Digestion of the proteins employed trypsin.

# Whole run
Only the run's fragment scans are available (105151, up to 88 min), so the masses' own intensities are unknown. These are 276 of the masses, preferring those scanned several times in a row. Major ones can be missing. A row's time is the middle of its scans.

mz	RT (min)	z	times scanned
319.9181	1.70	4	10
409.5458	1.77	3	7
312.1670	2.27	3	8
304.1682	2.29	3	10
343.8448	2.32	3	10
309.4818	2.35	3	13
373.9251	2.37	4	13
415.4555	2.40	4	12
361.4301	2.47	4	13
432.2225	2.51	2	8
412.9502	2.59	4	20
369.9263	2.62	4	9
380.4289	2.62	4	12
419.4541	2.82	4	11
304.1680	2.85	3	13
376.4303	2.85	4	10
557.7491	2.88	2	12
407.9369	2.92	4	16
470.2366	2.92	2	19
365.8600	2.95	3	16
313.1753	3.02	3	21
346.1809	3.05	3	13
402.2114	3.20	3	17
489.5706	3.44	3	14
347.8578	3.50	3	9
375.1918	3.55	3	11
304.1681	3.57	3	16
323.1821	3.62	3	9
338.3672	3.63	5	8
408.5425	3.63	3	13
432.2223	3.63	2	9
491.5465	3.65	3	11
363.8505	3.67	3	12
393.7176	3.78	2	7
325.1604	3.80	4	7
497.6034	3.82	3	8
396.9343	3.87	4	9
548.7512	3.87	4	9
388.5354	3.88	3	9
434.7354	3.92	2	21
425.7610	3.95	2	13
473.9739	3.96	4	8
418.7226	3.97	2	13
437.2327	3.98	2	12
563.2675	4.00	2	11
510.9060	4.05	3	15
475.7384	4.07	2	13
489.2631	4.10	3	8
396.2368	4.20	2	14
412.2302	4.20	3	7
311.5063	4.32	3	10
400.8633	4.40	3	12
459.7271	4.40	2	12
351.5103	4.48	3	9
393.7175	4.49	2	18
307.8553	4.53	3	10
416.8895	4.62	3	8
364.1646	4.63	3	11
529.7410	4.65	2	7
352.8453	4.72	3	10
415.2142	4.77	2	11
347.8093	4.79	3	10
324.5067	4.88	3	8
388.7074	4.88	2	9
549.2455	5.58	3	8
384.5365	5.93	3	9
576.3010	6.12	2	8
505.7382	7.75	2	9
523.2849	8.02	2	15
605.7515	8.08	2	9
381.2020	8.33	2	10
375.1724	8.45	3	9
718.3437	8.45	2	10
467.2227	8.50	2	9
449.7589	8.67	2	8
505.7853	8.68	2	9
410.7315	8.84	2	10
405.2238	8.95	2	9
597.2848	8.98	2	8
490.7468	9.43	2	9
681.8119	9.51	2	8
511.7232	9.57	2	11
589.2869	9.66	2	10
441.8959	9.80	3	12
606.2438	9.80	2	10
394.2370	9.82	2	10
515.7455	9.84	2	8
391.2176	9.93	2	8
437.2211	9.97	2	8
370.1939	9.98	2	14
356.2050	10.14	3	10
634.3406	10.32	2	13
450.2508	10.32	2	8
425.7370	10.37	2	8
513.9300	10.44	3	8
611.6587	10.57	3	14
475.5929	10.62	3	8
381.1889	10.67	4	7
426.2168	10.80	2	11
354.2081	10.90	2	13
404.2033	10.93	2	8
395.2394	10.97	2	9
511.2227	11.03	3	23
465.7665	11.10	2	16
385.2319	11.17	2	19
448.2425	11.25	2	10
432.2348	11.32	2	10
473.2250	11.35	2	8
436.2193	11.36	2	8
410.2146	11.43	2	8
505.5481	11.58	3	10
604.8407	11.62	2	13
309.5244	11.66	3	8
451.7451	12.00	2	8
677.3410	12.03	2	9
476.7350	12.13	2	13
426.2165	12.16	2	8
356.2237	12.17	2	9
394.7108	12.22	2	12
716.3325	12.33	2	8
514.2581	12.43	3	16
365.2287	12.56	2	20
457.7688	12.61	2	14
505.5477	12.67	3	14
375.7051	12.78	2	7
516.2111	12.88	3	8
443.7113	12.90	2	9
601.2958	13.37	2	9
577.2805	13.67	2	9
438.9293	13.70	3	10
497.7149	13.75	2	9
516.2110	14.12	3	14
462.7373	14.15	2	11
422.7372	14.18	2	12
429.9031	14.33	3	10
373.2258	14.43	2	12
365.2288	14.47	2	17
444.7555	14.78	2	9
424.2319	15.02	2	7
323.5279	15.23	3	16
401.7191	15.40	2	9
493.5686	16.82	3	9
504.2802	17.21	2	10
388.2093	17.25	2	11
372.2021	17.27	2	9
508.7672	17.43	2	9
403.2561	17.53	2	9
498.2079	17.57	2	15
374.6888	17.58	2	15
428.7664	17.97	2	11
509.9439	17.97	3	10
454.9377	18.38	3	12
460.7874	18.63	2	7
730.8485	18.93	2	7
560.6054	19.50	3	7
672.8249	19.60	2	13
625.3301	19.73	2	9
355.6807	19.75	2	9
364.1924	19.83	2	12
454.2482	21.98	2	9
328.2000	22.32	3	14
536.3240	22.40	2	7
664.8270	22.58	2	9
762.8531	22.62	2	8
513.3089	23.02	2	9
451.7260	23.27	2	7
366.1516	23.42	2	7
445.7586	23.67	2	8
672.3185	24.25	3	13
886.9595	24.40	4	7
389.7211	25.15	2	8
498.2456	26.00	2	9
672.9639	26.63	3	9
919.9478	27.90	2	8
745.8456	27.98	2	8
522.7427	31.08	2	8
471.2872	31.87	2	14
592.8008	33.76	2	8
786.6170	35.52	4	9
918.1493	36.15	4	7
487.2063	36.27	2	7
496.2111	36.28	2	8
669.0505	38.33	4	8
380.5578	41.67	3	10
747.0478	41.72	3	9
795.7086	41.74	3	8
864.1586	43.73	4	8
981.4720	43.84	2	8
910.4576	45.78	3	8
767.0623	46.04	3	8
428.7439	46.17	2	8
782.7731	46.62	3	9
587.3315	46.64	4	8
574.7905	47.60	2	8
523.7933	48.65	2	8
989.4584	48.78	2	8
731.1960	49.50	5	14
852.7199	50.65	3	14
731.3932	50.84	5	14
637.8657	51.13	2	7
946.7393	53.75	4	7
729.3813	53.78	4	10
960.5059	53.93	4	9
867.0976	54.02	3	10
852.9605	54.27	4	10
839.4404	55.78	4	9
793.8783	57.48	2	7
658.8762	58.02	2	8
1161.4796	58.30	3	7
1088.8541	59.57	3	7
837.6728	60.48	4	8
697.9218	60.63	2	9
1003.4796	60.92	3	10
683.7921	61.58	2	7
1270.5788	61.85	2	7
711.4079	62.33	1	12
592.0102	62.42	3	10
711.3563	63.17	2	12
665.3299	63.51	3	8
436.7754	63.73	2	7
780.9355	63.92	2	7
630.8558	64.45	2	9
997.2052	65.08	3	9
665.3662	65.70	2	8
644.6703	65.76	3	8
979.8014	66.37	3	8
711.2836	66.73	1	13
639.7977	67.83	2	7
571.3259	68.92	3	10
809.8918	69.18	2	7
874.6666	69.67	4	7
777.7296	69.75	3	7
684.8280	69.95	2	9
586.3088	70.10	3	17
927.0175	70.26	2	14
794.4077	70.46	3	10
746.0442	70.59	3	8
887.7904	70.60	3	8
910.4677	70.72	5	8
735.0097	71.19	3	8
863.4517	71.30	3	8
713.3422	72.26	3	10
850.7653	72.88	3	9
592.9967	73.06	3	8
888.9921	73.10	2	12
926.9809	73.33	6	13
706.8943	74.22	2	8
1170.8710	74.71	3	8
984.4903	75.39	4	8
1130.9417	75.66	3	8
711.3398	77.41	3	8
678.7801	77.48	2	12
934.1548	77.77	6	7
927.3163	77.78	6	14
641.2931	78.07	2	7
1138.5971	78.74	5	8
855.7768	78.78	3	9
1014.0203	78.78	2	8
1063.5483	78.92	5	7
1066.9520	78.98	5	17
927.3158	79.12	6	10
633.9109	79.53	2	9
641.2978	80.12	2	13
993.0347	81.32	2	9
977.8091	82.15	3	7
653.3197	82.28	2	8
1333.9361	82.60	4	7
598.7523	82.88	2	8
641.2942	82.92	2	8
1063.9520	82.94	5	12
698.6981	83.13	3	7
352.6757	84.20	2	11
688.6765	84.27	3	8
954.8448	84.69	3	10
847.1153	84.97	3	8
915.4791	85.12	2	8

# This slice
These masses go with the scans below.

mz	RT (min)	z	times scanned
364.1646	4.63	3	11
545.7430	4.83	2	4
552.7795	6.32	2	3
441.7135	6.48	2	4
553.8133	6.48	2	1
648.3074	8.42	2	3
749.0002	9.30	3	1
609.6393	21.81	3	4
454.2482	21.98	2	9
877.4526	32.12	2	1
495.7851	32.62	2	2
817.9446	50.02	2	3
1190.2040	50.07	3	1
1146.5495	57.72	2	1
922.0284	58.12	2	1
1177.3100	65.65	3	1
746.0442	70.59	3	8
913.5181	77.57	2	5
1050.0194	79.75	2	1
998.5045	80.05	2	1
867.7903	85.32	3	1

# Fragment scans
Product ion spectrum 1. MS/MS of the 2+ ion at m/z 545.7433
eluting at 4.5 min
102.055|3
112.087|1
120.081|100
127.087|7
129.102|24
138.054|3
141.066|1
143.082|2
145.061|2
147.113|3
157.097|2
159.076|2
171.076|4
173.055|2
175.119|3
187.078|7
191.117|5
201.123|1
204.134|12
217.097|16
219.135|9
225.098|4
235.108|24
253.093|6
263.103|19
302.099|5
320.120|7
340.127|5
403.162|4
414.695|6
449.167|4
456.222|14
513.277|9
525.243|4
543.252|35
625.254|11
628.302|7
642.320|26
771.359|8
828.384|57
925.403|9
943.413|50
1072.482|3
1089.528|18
Proposed sequence: FDGEVSHDGK, 99%
Interpreted peaks:
ion	m/z
E immonium	102.055
F immonium	120.081
y1-H2O	129.102
internal DG-CO	145.061
y1	147.113
internal DG	173.055
y2	204.134
internal SH	225.098
a2	235.108
internal HD	253.093
b2	263.103
internal DGE	302.099
internal SHD	340.127
y8 2+	414.695
b4	449.167
y4	456.222
y5-H2O	525.243
y5	543.252
y6	642.320
y7	771.359
y8	828.384
y9-H2O	925.403
y9	943.413

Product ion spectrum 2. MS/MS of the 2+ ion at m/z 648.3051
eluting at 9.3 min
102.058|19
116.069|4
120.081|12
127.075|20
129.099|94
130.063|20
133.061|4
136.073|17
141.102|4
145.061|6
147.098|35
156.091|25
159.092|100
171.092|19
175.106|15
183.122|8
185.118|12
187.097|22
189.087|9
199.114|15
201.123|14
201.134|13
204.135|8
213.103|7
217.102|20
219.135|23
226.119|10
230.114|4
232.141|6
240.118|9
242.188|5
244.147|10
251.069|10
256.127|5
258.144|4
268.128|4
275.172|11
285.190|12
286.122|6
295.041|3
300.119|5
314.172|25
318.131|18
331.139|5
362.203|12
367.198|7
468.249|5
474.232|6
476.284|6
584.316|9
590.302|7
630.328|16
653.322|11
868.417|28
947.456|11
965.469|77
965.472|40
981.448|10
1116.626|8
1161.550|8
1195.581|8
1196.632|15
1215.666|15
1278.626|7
Proposed sequence: SGWPSQGQTYGK, 99%
Interpreted peaks:
ion	m/z
b2	145.061
W immonium	159.092
y2	204.135
b3	331.139
y3	367.198
y4	468.249
y9-H2O 2+	474.232
y6	653.322
y8	868.417
y9-H2O	947.456
y9	965.469

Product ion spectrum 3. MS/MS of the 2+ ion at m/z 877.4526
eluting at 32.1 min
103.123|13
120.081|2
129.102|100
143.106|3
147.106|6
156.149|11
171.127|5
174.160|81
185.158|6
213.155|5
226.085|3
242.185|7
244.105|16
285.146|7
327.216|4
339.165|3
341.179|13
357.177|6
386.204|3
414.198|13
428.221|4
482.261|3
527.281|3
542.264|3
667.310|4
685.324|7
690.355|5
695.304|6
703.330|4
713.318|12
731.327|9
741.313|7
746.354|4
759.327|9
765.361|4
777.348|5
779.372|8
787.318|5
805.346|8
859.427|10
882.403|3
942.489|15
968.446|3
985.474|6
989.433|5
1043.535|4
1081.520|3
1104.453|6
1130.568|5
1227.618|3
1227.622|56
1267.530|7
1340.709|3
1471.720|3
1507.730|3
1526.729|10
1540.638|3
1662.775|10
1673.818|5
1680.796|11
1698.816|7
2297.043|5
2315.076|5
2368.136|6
Proposed sequence: AVNELPSTPNNDELLK, 90%
Interpreted peaks:
ion	m/z
y1-H2O	129.102
y2-H2O	242.185
a4	386.204
b4	414.198
b5	527.281
y8	942.489
y9	1043.535
y10	1130.568
y11	1227.622
y12	1340.709

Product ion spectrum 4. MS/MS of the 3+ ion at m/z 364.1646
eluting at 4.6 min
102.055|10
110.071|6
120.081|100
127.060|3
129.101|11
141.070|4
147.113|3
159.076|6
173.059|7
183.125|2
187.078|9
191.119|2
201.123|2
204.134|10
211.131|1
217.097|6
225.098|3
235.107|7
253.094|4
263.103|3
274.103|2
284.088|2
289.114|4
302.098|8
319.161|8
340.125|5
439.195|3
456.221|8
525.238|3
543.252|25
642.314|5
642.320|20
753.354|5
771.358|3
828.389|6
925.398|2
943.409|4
The same neutral mass as scan 1, in a different charge state and at about the same time. The peaks in common include scan 1's y1, y2, y4, y5, y6, y7, y8 and y9.
Proposed sequence: FDGEVSHDGK, 99%
Interpreted peaks:
ion	m/z
E immonium	102.055
H immonium	110.071
F immonium	120.081
y1-H2O	129.101
y1	147.113
y2	204.134
internal SH	225.098
a2	235.107
internal HD	253.094
b2	263.103
internal DGE-H2O	284.088
internal DGE	302.098
y3	319.161
internal SHD	340.125
y4-NH3	439.195
y4	456.221
y5-H2O	525.238
y5	543.252
y6	642.320
y7-H2O	753.354
y7	771.358
y8	828.389
y9-H2O	925.398
y9	943.409

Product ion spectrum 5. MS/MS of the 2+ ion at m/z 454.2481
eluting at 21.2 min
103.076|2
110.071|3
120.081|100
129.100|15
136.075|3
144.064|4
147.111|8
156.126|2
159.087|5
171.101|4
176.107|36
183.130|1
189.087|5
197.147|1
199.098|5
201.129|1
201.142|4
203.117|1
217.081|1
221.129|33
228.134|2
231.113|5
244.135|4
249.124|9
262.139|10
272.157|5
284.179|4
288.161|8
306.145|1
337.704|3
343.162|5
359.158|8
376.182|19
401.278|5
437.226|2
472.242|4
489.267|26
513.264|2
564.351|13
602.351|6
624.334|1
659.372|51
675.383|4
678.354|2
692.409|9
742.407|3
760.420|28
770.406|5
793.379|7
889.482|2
Proposed sequence: FTGILNDK, 99%
Interpreted peaks:
ion	m/z
F immonium	120.081
y1	147.111
a2	221.129
internal LN	228.134
b2-H2O	231.113
b2	249.124
y2	262.139
b3	306.145
internal LND	343.162
y3-NH3	359.158
y3	376.182
y4-NH3	472.242
y4	489.267
y5	602.351
y6	659.372
y7-H2O	742.407
y7	760.420

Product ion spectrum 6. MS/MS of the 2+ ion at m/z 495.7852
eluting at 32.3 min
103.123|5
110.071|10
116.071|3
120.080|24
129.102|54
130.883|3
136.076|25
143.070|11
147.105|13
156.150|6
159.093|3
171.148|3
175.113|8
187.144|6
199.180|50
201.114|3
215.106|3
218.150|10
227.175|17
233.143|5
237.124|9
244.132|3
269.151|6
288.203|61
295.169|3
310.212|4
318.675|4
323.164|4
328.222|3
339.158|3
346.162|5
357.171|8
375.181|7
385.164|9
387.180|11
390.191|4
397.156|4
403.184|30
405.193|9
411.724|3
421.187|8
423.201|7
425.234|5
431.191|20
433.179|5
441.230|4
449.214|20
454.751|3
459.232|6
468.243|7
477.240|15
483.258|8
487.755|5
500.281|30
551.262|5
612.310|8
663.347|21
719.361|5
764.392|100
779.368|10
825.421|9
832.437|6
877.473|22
Proposed sequence: LLTYDPIR, 95%
Interpreted peaks:
ion	m/z
Y immonium	136.076
a2	199.180
b2	227.175
y2	288.203
b3-H2O	310.212
b3	328.222
y4-NH3	483.258
y4	500.281
y5	663.347
y6	764.392
y7	877.473

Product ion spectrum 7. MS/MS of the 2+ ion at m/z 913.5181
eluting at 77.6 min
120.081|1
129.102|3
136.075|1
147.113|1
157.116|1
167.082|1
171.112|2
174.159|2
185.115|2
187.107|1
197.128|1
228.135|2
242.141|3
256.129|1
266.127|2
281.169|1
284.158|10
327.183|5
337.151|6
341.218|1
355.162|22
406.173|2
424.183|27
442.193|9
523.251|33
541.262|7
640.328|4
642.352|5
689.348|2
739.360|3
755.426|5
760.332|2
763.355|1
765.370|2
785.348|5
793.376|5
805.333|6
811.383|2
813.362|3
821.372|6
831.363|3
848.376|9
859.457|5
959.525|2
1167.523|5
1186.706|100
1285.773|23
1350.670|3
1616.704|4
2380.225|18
Proposed sequence: Q(-nh3)ATASVVPSASSLVITALK, 35%
Interpreted peaks:
ion	m/z
y1-H2O	129.102
y1	147.113
internal SV	187.107
internal VP	197.128
a3	256.129
internal VPS	284.158
b4-H2O	337.151
b4	355.162
b5-H2O	424.183
b5	442.193
b6-H2O	523.251
b6	541.262
b7	640.328
y12	1186.706
y13	1285.773

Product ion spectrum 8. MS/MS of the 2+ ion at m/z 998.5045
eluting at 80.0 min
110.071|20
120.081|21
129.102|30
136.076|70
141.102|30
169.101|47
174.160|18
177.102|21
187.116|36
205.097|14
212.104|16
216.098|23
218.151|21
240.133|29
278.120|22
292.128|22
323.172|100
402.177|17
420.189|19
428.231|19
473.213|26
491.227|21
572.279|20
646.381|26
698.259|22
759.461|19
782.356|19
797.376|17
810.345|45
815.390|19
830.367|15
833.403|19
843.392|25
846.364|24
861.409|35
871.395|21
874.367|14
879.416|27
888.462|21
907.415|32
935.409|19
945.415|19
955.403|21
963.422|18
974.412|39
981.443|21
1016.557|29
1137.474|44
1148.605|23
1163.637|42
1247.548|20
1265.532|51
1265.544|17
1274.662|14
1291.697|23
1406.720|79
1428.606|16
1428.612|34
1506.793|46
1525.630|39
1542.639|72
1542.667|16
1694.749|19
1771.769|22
Proposed sequence: GFNTAVDQFQELSDLLAK, 99%
Interpreted peaks:
ion	m/z
F immonium	120.081
y1-H2O	129.102
a2	177.102
b2	205.097
y2	218.151
b4-H2O	402.177
b4	420.189
b5-H2O	473.213
b5	491.227
b6-H2O	572.279
y6	646.381
y7	759.461
b9-NH3	963.422
y9	1016.557
y10	1163.637
y11-NH3	1274.662
y11	1291.697
y12	1406.720

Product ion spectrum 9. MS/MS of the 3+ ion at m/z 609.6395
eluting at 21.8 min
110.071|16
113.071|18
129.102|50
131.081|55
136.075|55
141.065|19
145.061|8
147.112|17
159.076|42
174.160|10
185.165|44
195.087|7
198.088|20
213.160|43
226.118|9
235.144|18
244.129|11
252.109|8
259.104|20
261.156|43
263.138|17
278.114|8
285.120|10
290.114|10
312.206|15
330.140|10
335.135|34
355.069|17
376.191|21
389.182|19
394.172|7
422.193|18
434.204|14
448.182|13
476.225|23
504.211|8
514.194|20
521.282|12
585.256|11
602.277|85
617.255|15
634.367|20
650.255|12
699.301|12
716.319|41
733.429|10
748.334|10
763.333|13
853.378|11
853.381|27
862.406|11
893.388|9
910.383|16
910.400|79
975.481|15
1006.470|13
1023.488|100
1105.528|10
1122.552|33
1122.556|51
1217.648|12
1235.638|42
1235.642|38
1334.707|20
Proposed sequence: ASGNYVIVIGHNPEDNK, 99%
Interpreted peaks:
ion	m/z
H immonium	110.071
y1-H2O	129.102
y2 2+	131.081
Y immonium	136.075
b2-H2O	141.065
internal SG	145.061
y1	147.112
b2	159.076
internal VI-CO	185.165
internal GH	195.087
b3-H2O	198.088
internal VI	213.160
internal YV-CO	235.144
y2-NH3	244.129
internal HN	252.109
internal SGN	259.104
y2	261.156
internal YV	263.138
internal NY	278.114
b4	330.140
internal GNY	335.135
internal GNYV	434.204
y5-NH3	585.256
y5	602.277
y6	716.319
y7	853.381
y8	910.400
y9	1023.488
y10-NH3	1105.528
y10	1122.552
y11	1235.638
y12	1334.707

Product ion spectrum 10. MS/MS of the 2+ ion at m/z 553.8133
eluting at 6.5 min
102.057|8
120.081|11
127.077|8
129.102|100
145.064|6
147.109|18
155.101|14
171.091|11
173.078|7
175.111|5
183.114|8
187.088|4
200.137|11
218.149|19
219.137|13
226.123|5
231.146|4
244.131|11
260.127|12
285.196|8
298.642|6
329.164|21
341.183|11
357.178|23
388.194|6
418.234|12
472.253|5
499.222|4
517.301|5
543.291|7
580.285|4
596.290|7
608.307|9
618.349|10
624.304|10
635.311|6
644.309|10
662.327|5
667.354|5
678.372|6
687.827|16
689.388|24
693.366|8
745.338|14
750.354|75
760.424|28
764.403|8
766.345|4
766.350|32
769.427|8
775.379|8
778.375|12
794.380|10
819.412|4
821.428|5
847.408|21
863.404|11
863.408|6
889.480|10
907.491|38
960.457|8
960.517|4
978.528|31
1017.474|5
Proposed sequence: KAFAATVAEAK, 99%
Interpreted peaks:
ion	m/z
F immonium	120.081
y1-H2O	129.102
b2-NH3	183.114
b2	200.137
y2	218.149
internal AAT	244.131
y4	418.234
b5-NH3	472.253
y5	517.301
y6	618.349
b9	889.480
y9	907.491
b10	960.517
y10	978.528

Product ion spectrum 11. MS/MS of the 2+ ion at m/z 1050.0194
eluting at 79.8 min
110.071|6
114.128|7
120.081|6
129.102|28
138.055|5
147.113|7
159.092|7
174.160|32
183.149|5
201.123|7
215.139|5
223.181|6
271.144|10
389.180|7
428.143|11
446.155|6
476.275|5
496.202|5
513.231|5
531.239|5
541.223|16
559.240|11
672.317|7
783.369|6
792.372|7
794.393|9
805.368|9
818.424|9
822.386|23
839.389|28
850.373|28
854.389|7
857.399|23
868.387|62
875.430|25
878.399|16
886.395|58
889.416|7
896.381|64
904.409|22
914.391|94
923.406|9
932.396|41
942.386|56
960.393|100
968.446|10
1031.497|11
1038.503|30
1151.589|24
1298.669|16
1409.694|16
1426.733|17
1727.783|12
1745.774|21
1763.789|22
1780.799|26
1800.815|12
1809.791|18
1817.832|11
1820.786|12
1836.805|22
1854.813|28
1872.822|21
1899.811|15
Proposed sequence: DGDGTLIQFLYGGDAVDITK isolated at M+1, 99%
Interpreted peaks:
ion	m/z
F immonium	120.081
y1-H2O	129.102
y1	147.113
b5-H2O	428.143
b5	446.155
y4	476.275
a6	531.239
b6-H2O	541.223
b6	559.240
b7	672.317
y8	818.424
y9	875.430
y10	1038.503
y11	1151.589
y12	1298.669
y13-NH3	1409.694
y13	1426.733

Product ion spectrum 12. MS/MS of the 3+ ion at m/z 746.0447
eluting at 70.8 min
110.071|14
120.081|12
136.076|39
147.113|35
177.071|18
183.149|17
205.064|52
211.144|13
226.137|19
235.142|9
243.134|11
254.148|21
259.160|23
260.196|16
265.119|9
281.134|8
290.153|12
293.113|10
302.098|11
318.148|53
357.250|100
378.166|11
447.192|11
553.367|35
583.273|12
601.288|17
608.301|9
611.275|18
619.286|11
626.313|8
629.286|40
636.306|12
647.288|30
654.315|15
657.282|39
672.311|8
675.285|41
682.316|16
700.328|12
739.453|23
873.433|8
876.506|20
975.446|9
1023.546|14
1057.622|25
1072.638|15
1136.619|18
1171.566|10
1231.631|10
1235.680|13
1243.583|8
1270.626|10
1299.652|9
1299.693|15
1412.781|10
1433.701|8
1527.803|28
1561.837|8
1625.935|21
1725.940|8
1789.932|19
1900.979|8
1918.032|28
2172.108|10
Proposed sequence: M(ox)GLEYVDLYLM(ox)HWPVPLK, 99%
Interpreted peaks:
ion	m/z
H immonium	110.071
Y immonium	136.076
y1	147.113
a2	177.071
internal PL-CO	183.149
b2	205.064
internal PL	211.144
internal LE	243.134
b3-CH4SO	254.148
y2	260.196
internal EY-CO	265.119
a3	290.153
internal EY	293.113
b3	318.148
y3	357.250
internal YVD	378.166
b4	447.192
y5	553.367
y6	739.453
b8-CH4SO	873.433
y7	876.506
y8	1023.546
y9-CH4SO	1072.638
y9	1136.619
y10	1299.693
y11	1412.781
y12	1527.803
y14-CH4SO	1725.940
y14	1789.932
y15-H2O	1900.979

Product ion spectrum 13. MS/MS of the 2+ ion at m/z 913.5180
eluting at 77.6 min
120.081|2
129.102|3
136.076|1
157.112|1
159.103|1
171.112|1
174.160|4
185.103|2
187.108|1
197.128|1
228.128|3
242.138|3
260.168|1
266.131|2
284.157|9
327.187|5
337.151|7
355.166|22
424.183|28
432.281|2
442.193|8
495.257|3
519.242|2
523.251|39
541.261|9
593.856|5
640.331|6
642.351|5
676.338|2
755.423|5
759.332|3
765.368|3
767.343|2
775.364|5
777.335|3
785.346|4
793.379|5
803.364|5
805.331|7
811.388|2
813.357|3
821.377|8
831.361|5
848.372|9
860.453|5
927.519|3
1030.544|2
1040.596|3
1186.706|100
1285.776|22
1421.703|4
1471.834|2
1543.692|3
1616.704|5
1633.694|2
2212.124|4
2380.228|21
Proposed sequence: Q(-nh3)ATASVVPSASSLVITALK, 35%
Interpreted peaks:
ion	m/z
y1-H2O	129.102
internal SV	187.108
internal VP	197.128
b4-H2O	337.151
b4	355.166
b5-H2O	424.183
y4	432.281
b5	442.193
b6-H2O	523.251
b6	541.261
y12 2+	593.856
b7	640.331
y12	1186.706
y13	1285.776

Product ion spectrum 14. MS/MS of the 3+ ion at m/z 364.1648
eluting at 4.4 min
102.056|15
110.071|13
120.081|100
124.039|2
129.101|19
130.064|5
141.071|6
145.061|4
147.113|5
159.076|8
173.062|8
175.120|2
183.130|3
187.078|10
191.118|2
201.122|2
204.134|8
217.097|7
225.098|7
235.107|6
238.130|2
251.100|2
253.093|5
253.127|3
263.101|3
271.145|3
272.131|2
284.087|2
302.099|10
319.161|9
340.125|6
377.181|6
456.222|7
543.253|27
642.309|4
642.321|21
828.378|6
Same neutral mass as scan 1, in a different charge state and at about the same time. Recurring here: that scan's b2, y1, y2, y4, y5, y6 and y8.
Proposed sequence: FDGEVSHDGK, 99%
Interpreted peaks:
ion	m/z
E immonium	102.056
H immonium	110.071
F immonium	120.081
y1-H2O	129.101
y1	147.113
y2	204.134
internal SH	225.098
a2	235.107
internal HD	253.093
b2	263.101
y5 2+	272.131
internal DGE-H2O	284.087
internal DGE	302.099
y3	319.161
internal SHD	340.125
y7-H2O 2+	377.181
y4	456.222
y5	543.253
y6	642.321
y8	828.378

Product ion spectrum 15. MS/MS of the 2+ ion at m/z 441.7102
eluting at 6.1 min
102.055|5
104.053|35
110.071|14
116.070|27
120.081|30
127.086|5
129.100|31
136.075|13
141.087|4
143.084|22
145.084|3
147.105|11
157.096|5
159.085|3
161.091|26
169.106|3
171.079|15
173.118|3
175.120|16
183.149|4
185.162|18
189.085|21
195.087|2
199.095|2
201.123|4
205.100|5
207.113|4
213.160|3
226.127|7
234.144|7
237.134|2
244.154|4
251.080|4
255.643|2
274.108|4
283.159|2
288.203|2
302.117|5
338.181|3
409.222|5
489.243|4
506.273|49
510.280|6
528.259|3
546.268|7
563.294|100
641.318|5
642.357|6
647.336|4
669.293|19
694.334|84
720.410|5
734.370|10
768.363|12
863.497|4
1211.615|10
Proposed sequence: STMGPAYR, 95%
Interpreted peaks:
ion	m/z
M immonium	104.053
Y immonium	136.075
a2	161.091
b2-H2O	171.079
y1	175.120
b2	189.085
b3-H2O	302.117
y2	338.181
y3	409.222
y4-NH3	489.243
y4	506.273
y5-NH3	546.268
y5	563.294
y6	694.334

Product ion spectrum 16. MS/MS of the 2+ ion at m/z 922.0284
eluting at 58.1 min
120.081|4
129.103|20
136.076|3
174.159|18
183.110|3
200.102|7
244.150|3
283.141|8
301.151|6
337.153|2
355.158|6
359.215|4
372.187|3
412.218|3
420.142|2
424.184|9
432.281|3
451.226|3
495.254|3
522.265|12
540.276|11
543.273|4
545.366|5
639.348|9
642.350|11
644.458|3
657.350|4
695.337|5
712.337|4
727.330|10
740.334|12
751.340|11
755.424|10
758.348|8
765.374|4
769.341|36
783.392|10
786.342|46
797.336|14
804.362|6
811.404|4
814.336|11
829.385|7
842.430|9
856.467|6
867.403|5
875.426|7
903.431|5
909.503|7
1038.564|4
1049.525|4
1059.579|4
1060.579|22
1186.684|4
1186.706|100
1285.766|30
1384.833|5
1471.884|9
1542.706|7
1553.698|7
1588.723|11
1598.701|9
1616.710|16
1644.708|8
Proposed sequence: QATASVVPSASSLVITALK, 90%
Interpreted peaks:
ion	m/z
y1-H2O	129.103
b2	200.102
b3-H2O	283.141
b3	301.151
b4-NH3	355.158
b4	372.187
y4	432.281
b6-H2O	540.276
internal PSASSL	543.273
y5	545.366
b7-H2O	639.348
b7	657.350
y12	1186.706
y13	1285.766
y14	1384.833
y15	1471.884

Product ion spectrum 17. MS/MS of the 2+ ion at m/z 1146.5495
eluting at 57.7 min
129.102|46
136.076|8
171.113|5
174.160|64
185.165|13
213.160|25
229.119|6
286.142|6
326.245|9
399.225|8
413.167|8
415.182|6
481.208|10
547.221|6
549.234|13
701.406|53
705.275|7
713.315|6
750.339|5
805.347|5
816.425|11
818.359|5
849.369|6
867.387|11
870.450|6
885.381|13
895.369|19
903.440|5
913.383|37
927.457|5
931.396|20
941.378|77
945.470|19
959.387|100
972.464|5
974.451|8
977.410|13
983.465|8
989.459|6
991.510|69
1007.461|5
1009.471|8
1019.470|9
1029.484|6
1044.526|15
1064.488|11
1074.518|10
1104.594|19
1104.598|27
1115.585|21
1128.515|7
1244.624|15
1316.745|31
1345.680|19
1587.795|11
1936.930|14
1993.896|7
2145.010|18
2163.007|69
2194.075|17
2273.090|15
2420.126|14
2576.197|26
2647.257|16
Proposed sequence: EPEGEYELTEAVEDGPRPFK, 90%
Interpreted peaks:
ion	m/z
y1-H2O	129.102
Y immonium	136.076
b4	413.167
internal AVED	415.182
y6	701.406
b6	705.275
y7	816.425
y8-H2O	927.457
y8	945.470
b19-H2O 2+	1064.488
y10	1115.585
y11	1244.624
y12	1345.680
y14	1587.795
y17	1936.930
y19-H2O	2145.010
y19	2163.007

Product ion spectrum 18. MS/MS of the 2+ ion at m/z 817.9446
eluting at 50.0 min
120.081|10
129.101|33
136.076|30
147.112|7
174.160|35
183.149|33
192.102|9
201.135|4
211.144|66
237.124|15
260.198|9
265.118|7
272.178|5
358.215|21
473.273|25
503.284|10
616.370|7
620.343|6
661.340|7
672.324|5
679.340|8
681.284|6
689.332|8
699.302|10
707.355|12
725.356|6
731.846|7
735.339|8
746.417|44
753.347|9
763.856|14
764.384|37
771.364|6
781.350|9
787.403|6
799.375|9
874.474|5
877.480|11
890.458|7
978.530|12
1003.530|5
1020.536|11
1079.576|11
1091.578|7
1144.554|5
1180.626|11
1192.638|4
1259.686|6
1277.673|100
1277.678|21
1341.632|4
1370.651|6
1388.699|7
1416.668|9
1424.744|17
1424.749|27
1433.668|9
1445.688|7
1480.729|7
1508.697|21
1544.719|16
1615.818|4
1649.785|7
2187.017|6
Proposed sequence: PLFPTTTIGSFPQTK, 99%
Interpreted peaks:
ion	m/z
F immonium	120.081
y1-H2O	129.101
y1	147.112
a2	183.149
b2	211.144
b3	358.215
y4	473.273
y5	620.343
y8	877.480
y9	978.530
y10	1079.576
y11	1180.626
b12	1259.686
y12	1277.673
y13	1424.744

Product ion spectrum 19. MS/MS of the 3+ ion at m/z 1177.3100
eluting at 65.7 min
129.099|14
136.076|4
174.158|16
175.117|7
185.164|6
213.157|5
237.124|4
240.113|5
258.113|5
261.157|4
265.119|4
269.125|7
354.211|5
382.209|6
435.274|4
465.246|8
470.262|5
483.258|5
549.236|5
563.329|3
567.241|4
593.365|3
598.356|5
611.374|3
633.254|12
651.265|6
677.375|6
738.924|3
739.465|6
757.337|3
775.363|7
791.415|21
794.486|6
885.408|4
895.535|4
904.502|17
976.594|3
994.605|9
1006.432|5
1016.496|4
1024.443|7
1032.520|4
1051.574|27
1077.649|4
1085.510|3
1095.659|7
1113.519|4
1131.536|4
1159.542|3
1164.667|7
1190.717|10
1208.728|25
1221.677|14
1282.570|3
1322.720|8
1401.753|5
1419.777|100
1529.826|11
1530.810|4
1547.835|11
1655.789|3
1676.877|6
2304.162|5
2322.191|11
Proposed sequence: IVEQKPVTVTLPNGLTYEQPTGLFINNQFIR, 99%
Interpreted peaks:
ion	m/z
Y immonium	136.076
y1	175.117
a2	185.164
b2	213.157
internal TY-CO	237.124
internal TY	265.119
internal PNG	269.125
internal QKP	354.211
internal LPNG	382.209
y3	435.274
b4	470.262
internal EQKP	483.258
y4	563.329
b5	598.356
internal PVTVTL	611.374
y5	677.375
b14 2+	738.924
y6	791.415
b7	794.486
b8	895.535
y7	904.502
b9-H2O	976.594
b9	994.605
y8	1051.574
b10-H2O	1077.649
b10	1095.659
y9	1164.667
b11-H2O	1190.717
b11	1208.728
y10	1221.677
y11	1322.720
y12-H2O	1401.753
y12	1419.777
y13-H2O	1529.826
y27 2+	1530.810
y13	1547.835
y14	1676.877
y20-H2O	2304.162
y20	2322.191

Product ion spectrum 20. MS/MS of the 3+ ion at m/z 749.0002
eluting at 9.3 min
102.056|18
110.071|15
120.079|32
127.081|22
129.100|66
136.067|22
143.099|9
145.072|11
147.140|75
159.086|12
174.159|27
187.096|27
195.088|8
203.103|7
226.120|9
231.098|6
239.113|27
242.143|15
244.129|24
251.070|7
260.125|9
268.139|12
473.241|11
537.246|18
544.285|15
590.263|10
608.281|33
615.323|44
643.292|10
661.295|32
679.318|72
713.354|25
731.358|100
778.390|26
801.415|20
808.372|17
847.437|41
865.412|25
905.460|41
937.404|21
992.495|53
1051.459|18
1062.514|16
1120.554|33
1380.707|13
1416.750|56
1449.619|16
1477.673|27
Proposed sequence: THSTYAFENNTNSVAASQM(ox)R, 90%; THSTYAFESNTNNVAASQM(ox)R, 5%
More than one peptide fits the precursor and some of the fragments.
Interpreted peaks (top candidate):
ion	m/z
E immonium	102.056
H immonium	110.071
F immonium	120.079
b2	239.113
y4-H2O 2+	260.125
y4	537.246
y5-CH4SO	544.285
b5	590.263
y5	608.281
y6-CH4SO	615.323
b6-H2O	643.292
b6	661.295
y6	679.318
y7	778.390
b7	808.372
y8	865.412
b8	937.404
b9	1051.459
y10-H2O	1062.514
b13-H2O	1449.619

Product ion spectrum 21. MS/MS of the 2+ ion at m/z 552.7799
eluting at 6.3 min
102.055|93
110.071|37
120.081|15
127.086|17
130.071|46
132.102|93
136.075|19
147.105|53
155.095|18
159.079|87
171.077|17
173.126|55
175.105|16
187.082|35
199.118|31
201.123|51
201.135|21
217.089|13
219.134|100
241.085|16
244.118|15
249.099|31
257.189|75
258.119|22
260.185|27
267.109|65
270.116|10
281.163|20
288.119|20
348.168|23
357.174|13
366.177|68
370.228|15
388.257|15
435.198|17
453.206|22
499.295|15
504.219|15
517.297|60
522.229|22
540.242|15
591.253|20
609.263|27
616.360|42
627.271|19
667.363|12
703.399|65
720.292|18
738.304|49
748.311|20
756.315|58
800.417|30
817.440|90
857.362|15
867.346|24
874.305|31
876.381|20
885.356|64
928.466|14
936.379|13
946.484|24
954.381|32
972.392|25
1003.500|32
Proposed sequence: TGENSVEQIK, 99%
Interpreted peaks:
ion	m/z
E immonium	102.055
b2	159.079
b3	288.119
internal VEQ	357.174
y3	388.257
y4-H2O	499.295
y4	517.297
y5	616.360
y6	703.399
y7-NH3	800.417
y7	817.440
y8-H2O	928.466
y8	946.484
y9	1003.500

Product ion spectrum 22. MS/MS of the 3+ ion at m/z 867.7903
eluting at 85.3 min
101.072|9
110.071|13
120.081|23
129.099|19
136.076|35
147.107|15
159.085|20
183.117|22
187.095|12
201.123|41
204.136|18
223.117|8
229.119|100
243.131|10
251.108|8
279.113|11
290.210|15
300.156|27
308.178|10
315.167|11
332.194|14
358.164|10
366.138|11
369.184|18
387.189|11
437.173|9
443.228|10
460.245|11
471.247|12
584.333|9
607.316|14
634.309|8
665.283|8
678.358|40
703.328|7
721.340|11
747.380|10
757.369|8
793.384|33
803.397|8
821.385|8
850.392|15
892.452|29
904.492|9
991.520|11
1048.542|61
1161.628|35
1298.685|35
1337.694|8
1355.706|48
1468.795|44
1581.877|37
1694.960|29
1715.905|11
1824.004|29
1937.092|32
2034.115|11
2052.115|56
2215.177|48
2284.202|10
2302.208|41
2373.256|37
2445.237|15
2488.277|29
Proposed sequence: LDASYDLELLLGHLGVVDAFQQGK, 99%
Interpreted peaks:
ion	m/z
Q immonium	101.072
H immonium	110.071
F immonium	120.081
Y immonium	136.076
a2	201.123
y2	204.136
b2	229.119
b3	300.156
y3-NH3	315.167
y3	332.194
internal DLE	358.164
b4	387.189
y4-NH3	443.228
internal DLEL	471.247
y5	607.316
b6	665.283
y6	678.358
y7	793.384
y8	892.452
y9	991.520
y10	1048.542
y11	1161.628
y12	1298.685
y13-H2O	1337.694
y13	1355.706
y14	1468.795
y15	1581.877
y16	1694.960
y17	1824.004
y18	1937.092
y19-H2O	2034.115
y19	2052.115
y20	2215.177
y21-H2O	2284.202
y21	2302.208
y22	2373.256
y23	2488.277

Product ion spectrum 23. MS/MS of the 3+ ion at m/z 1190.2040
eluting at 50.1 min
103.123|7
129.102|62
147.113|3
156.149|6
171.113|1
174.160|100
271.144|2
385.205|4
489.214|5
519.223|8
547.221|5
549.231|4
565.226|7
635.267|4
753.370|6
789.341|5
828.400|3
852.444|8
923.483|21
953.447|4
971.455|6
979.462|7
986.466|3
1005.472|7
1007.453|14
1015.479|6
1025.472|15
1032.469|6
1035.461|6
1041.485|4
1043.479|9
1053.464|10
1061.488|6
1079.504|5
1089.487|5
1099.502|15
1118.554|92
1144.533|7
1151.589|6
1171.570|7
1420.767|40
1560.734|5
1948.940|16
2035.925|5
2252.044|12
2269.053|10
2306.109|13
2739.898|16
Proposed sequence: no confident match

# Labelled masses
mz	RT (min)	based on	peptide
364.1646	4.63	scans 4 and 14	FDGEVSHDGK
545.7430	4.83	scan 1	FDGEVSHDGK
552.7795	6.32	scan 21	TGENSVEQIK
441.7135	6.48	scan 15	STMGPAYR
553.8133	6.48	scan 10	KAFAATVAEAK
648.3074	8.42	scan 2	SGWPSQGQTYGK
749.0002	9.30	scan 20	THSTYAFENNTNSVAASQM(ox)R
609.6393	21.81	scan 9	ASGNYVIVIGHNPEDNK
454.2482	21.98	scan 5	FTGILNDK
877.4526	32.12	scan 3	AVNELPSTPNNDELLK
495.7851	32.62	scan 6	LLTYDPIR
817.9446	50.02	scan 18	PLFPTTTIGSFPQTK
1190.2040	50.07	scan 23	unlabelled
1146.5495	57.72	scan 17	EPEGEYELTEAVEDGPRPFK
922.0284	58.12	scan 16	QATASVVPSASSLVITALK
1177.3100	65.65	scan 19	IVEQKPVTVTLPNGLTYEQPTGLFINNQFIR
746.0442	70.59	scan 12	M(ox)GLEYVDLYLM(ox)HWPVPLK
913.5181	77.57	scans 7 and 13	Q(-nh3)ATASVVPSASSLVITALK (only a guess)
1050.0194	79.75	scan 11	DGDGTLIQFLYGGDAVDITK isolated at M+1
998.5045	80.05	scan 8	GFNTAVDQFQELSDLLAK
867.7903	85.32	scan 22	LDASYDLELLLGHLGVVDAFQQGK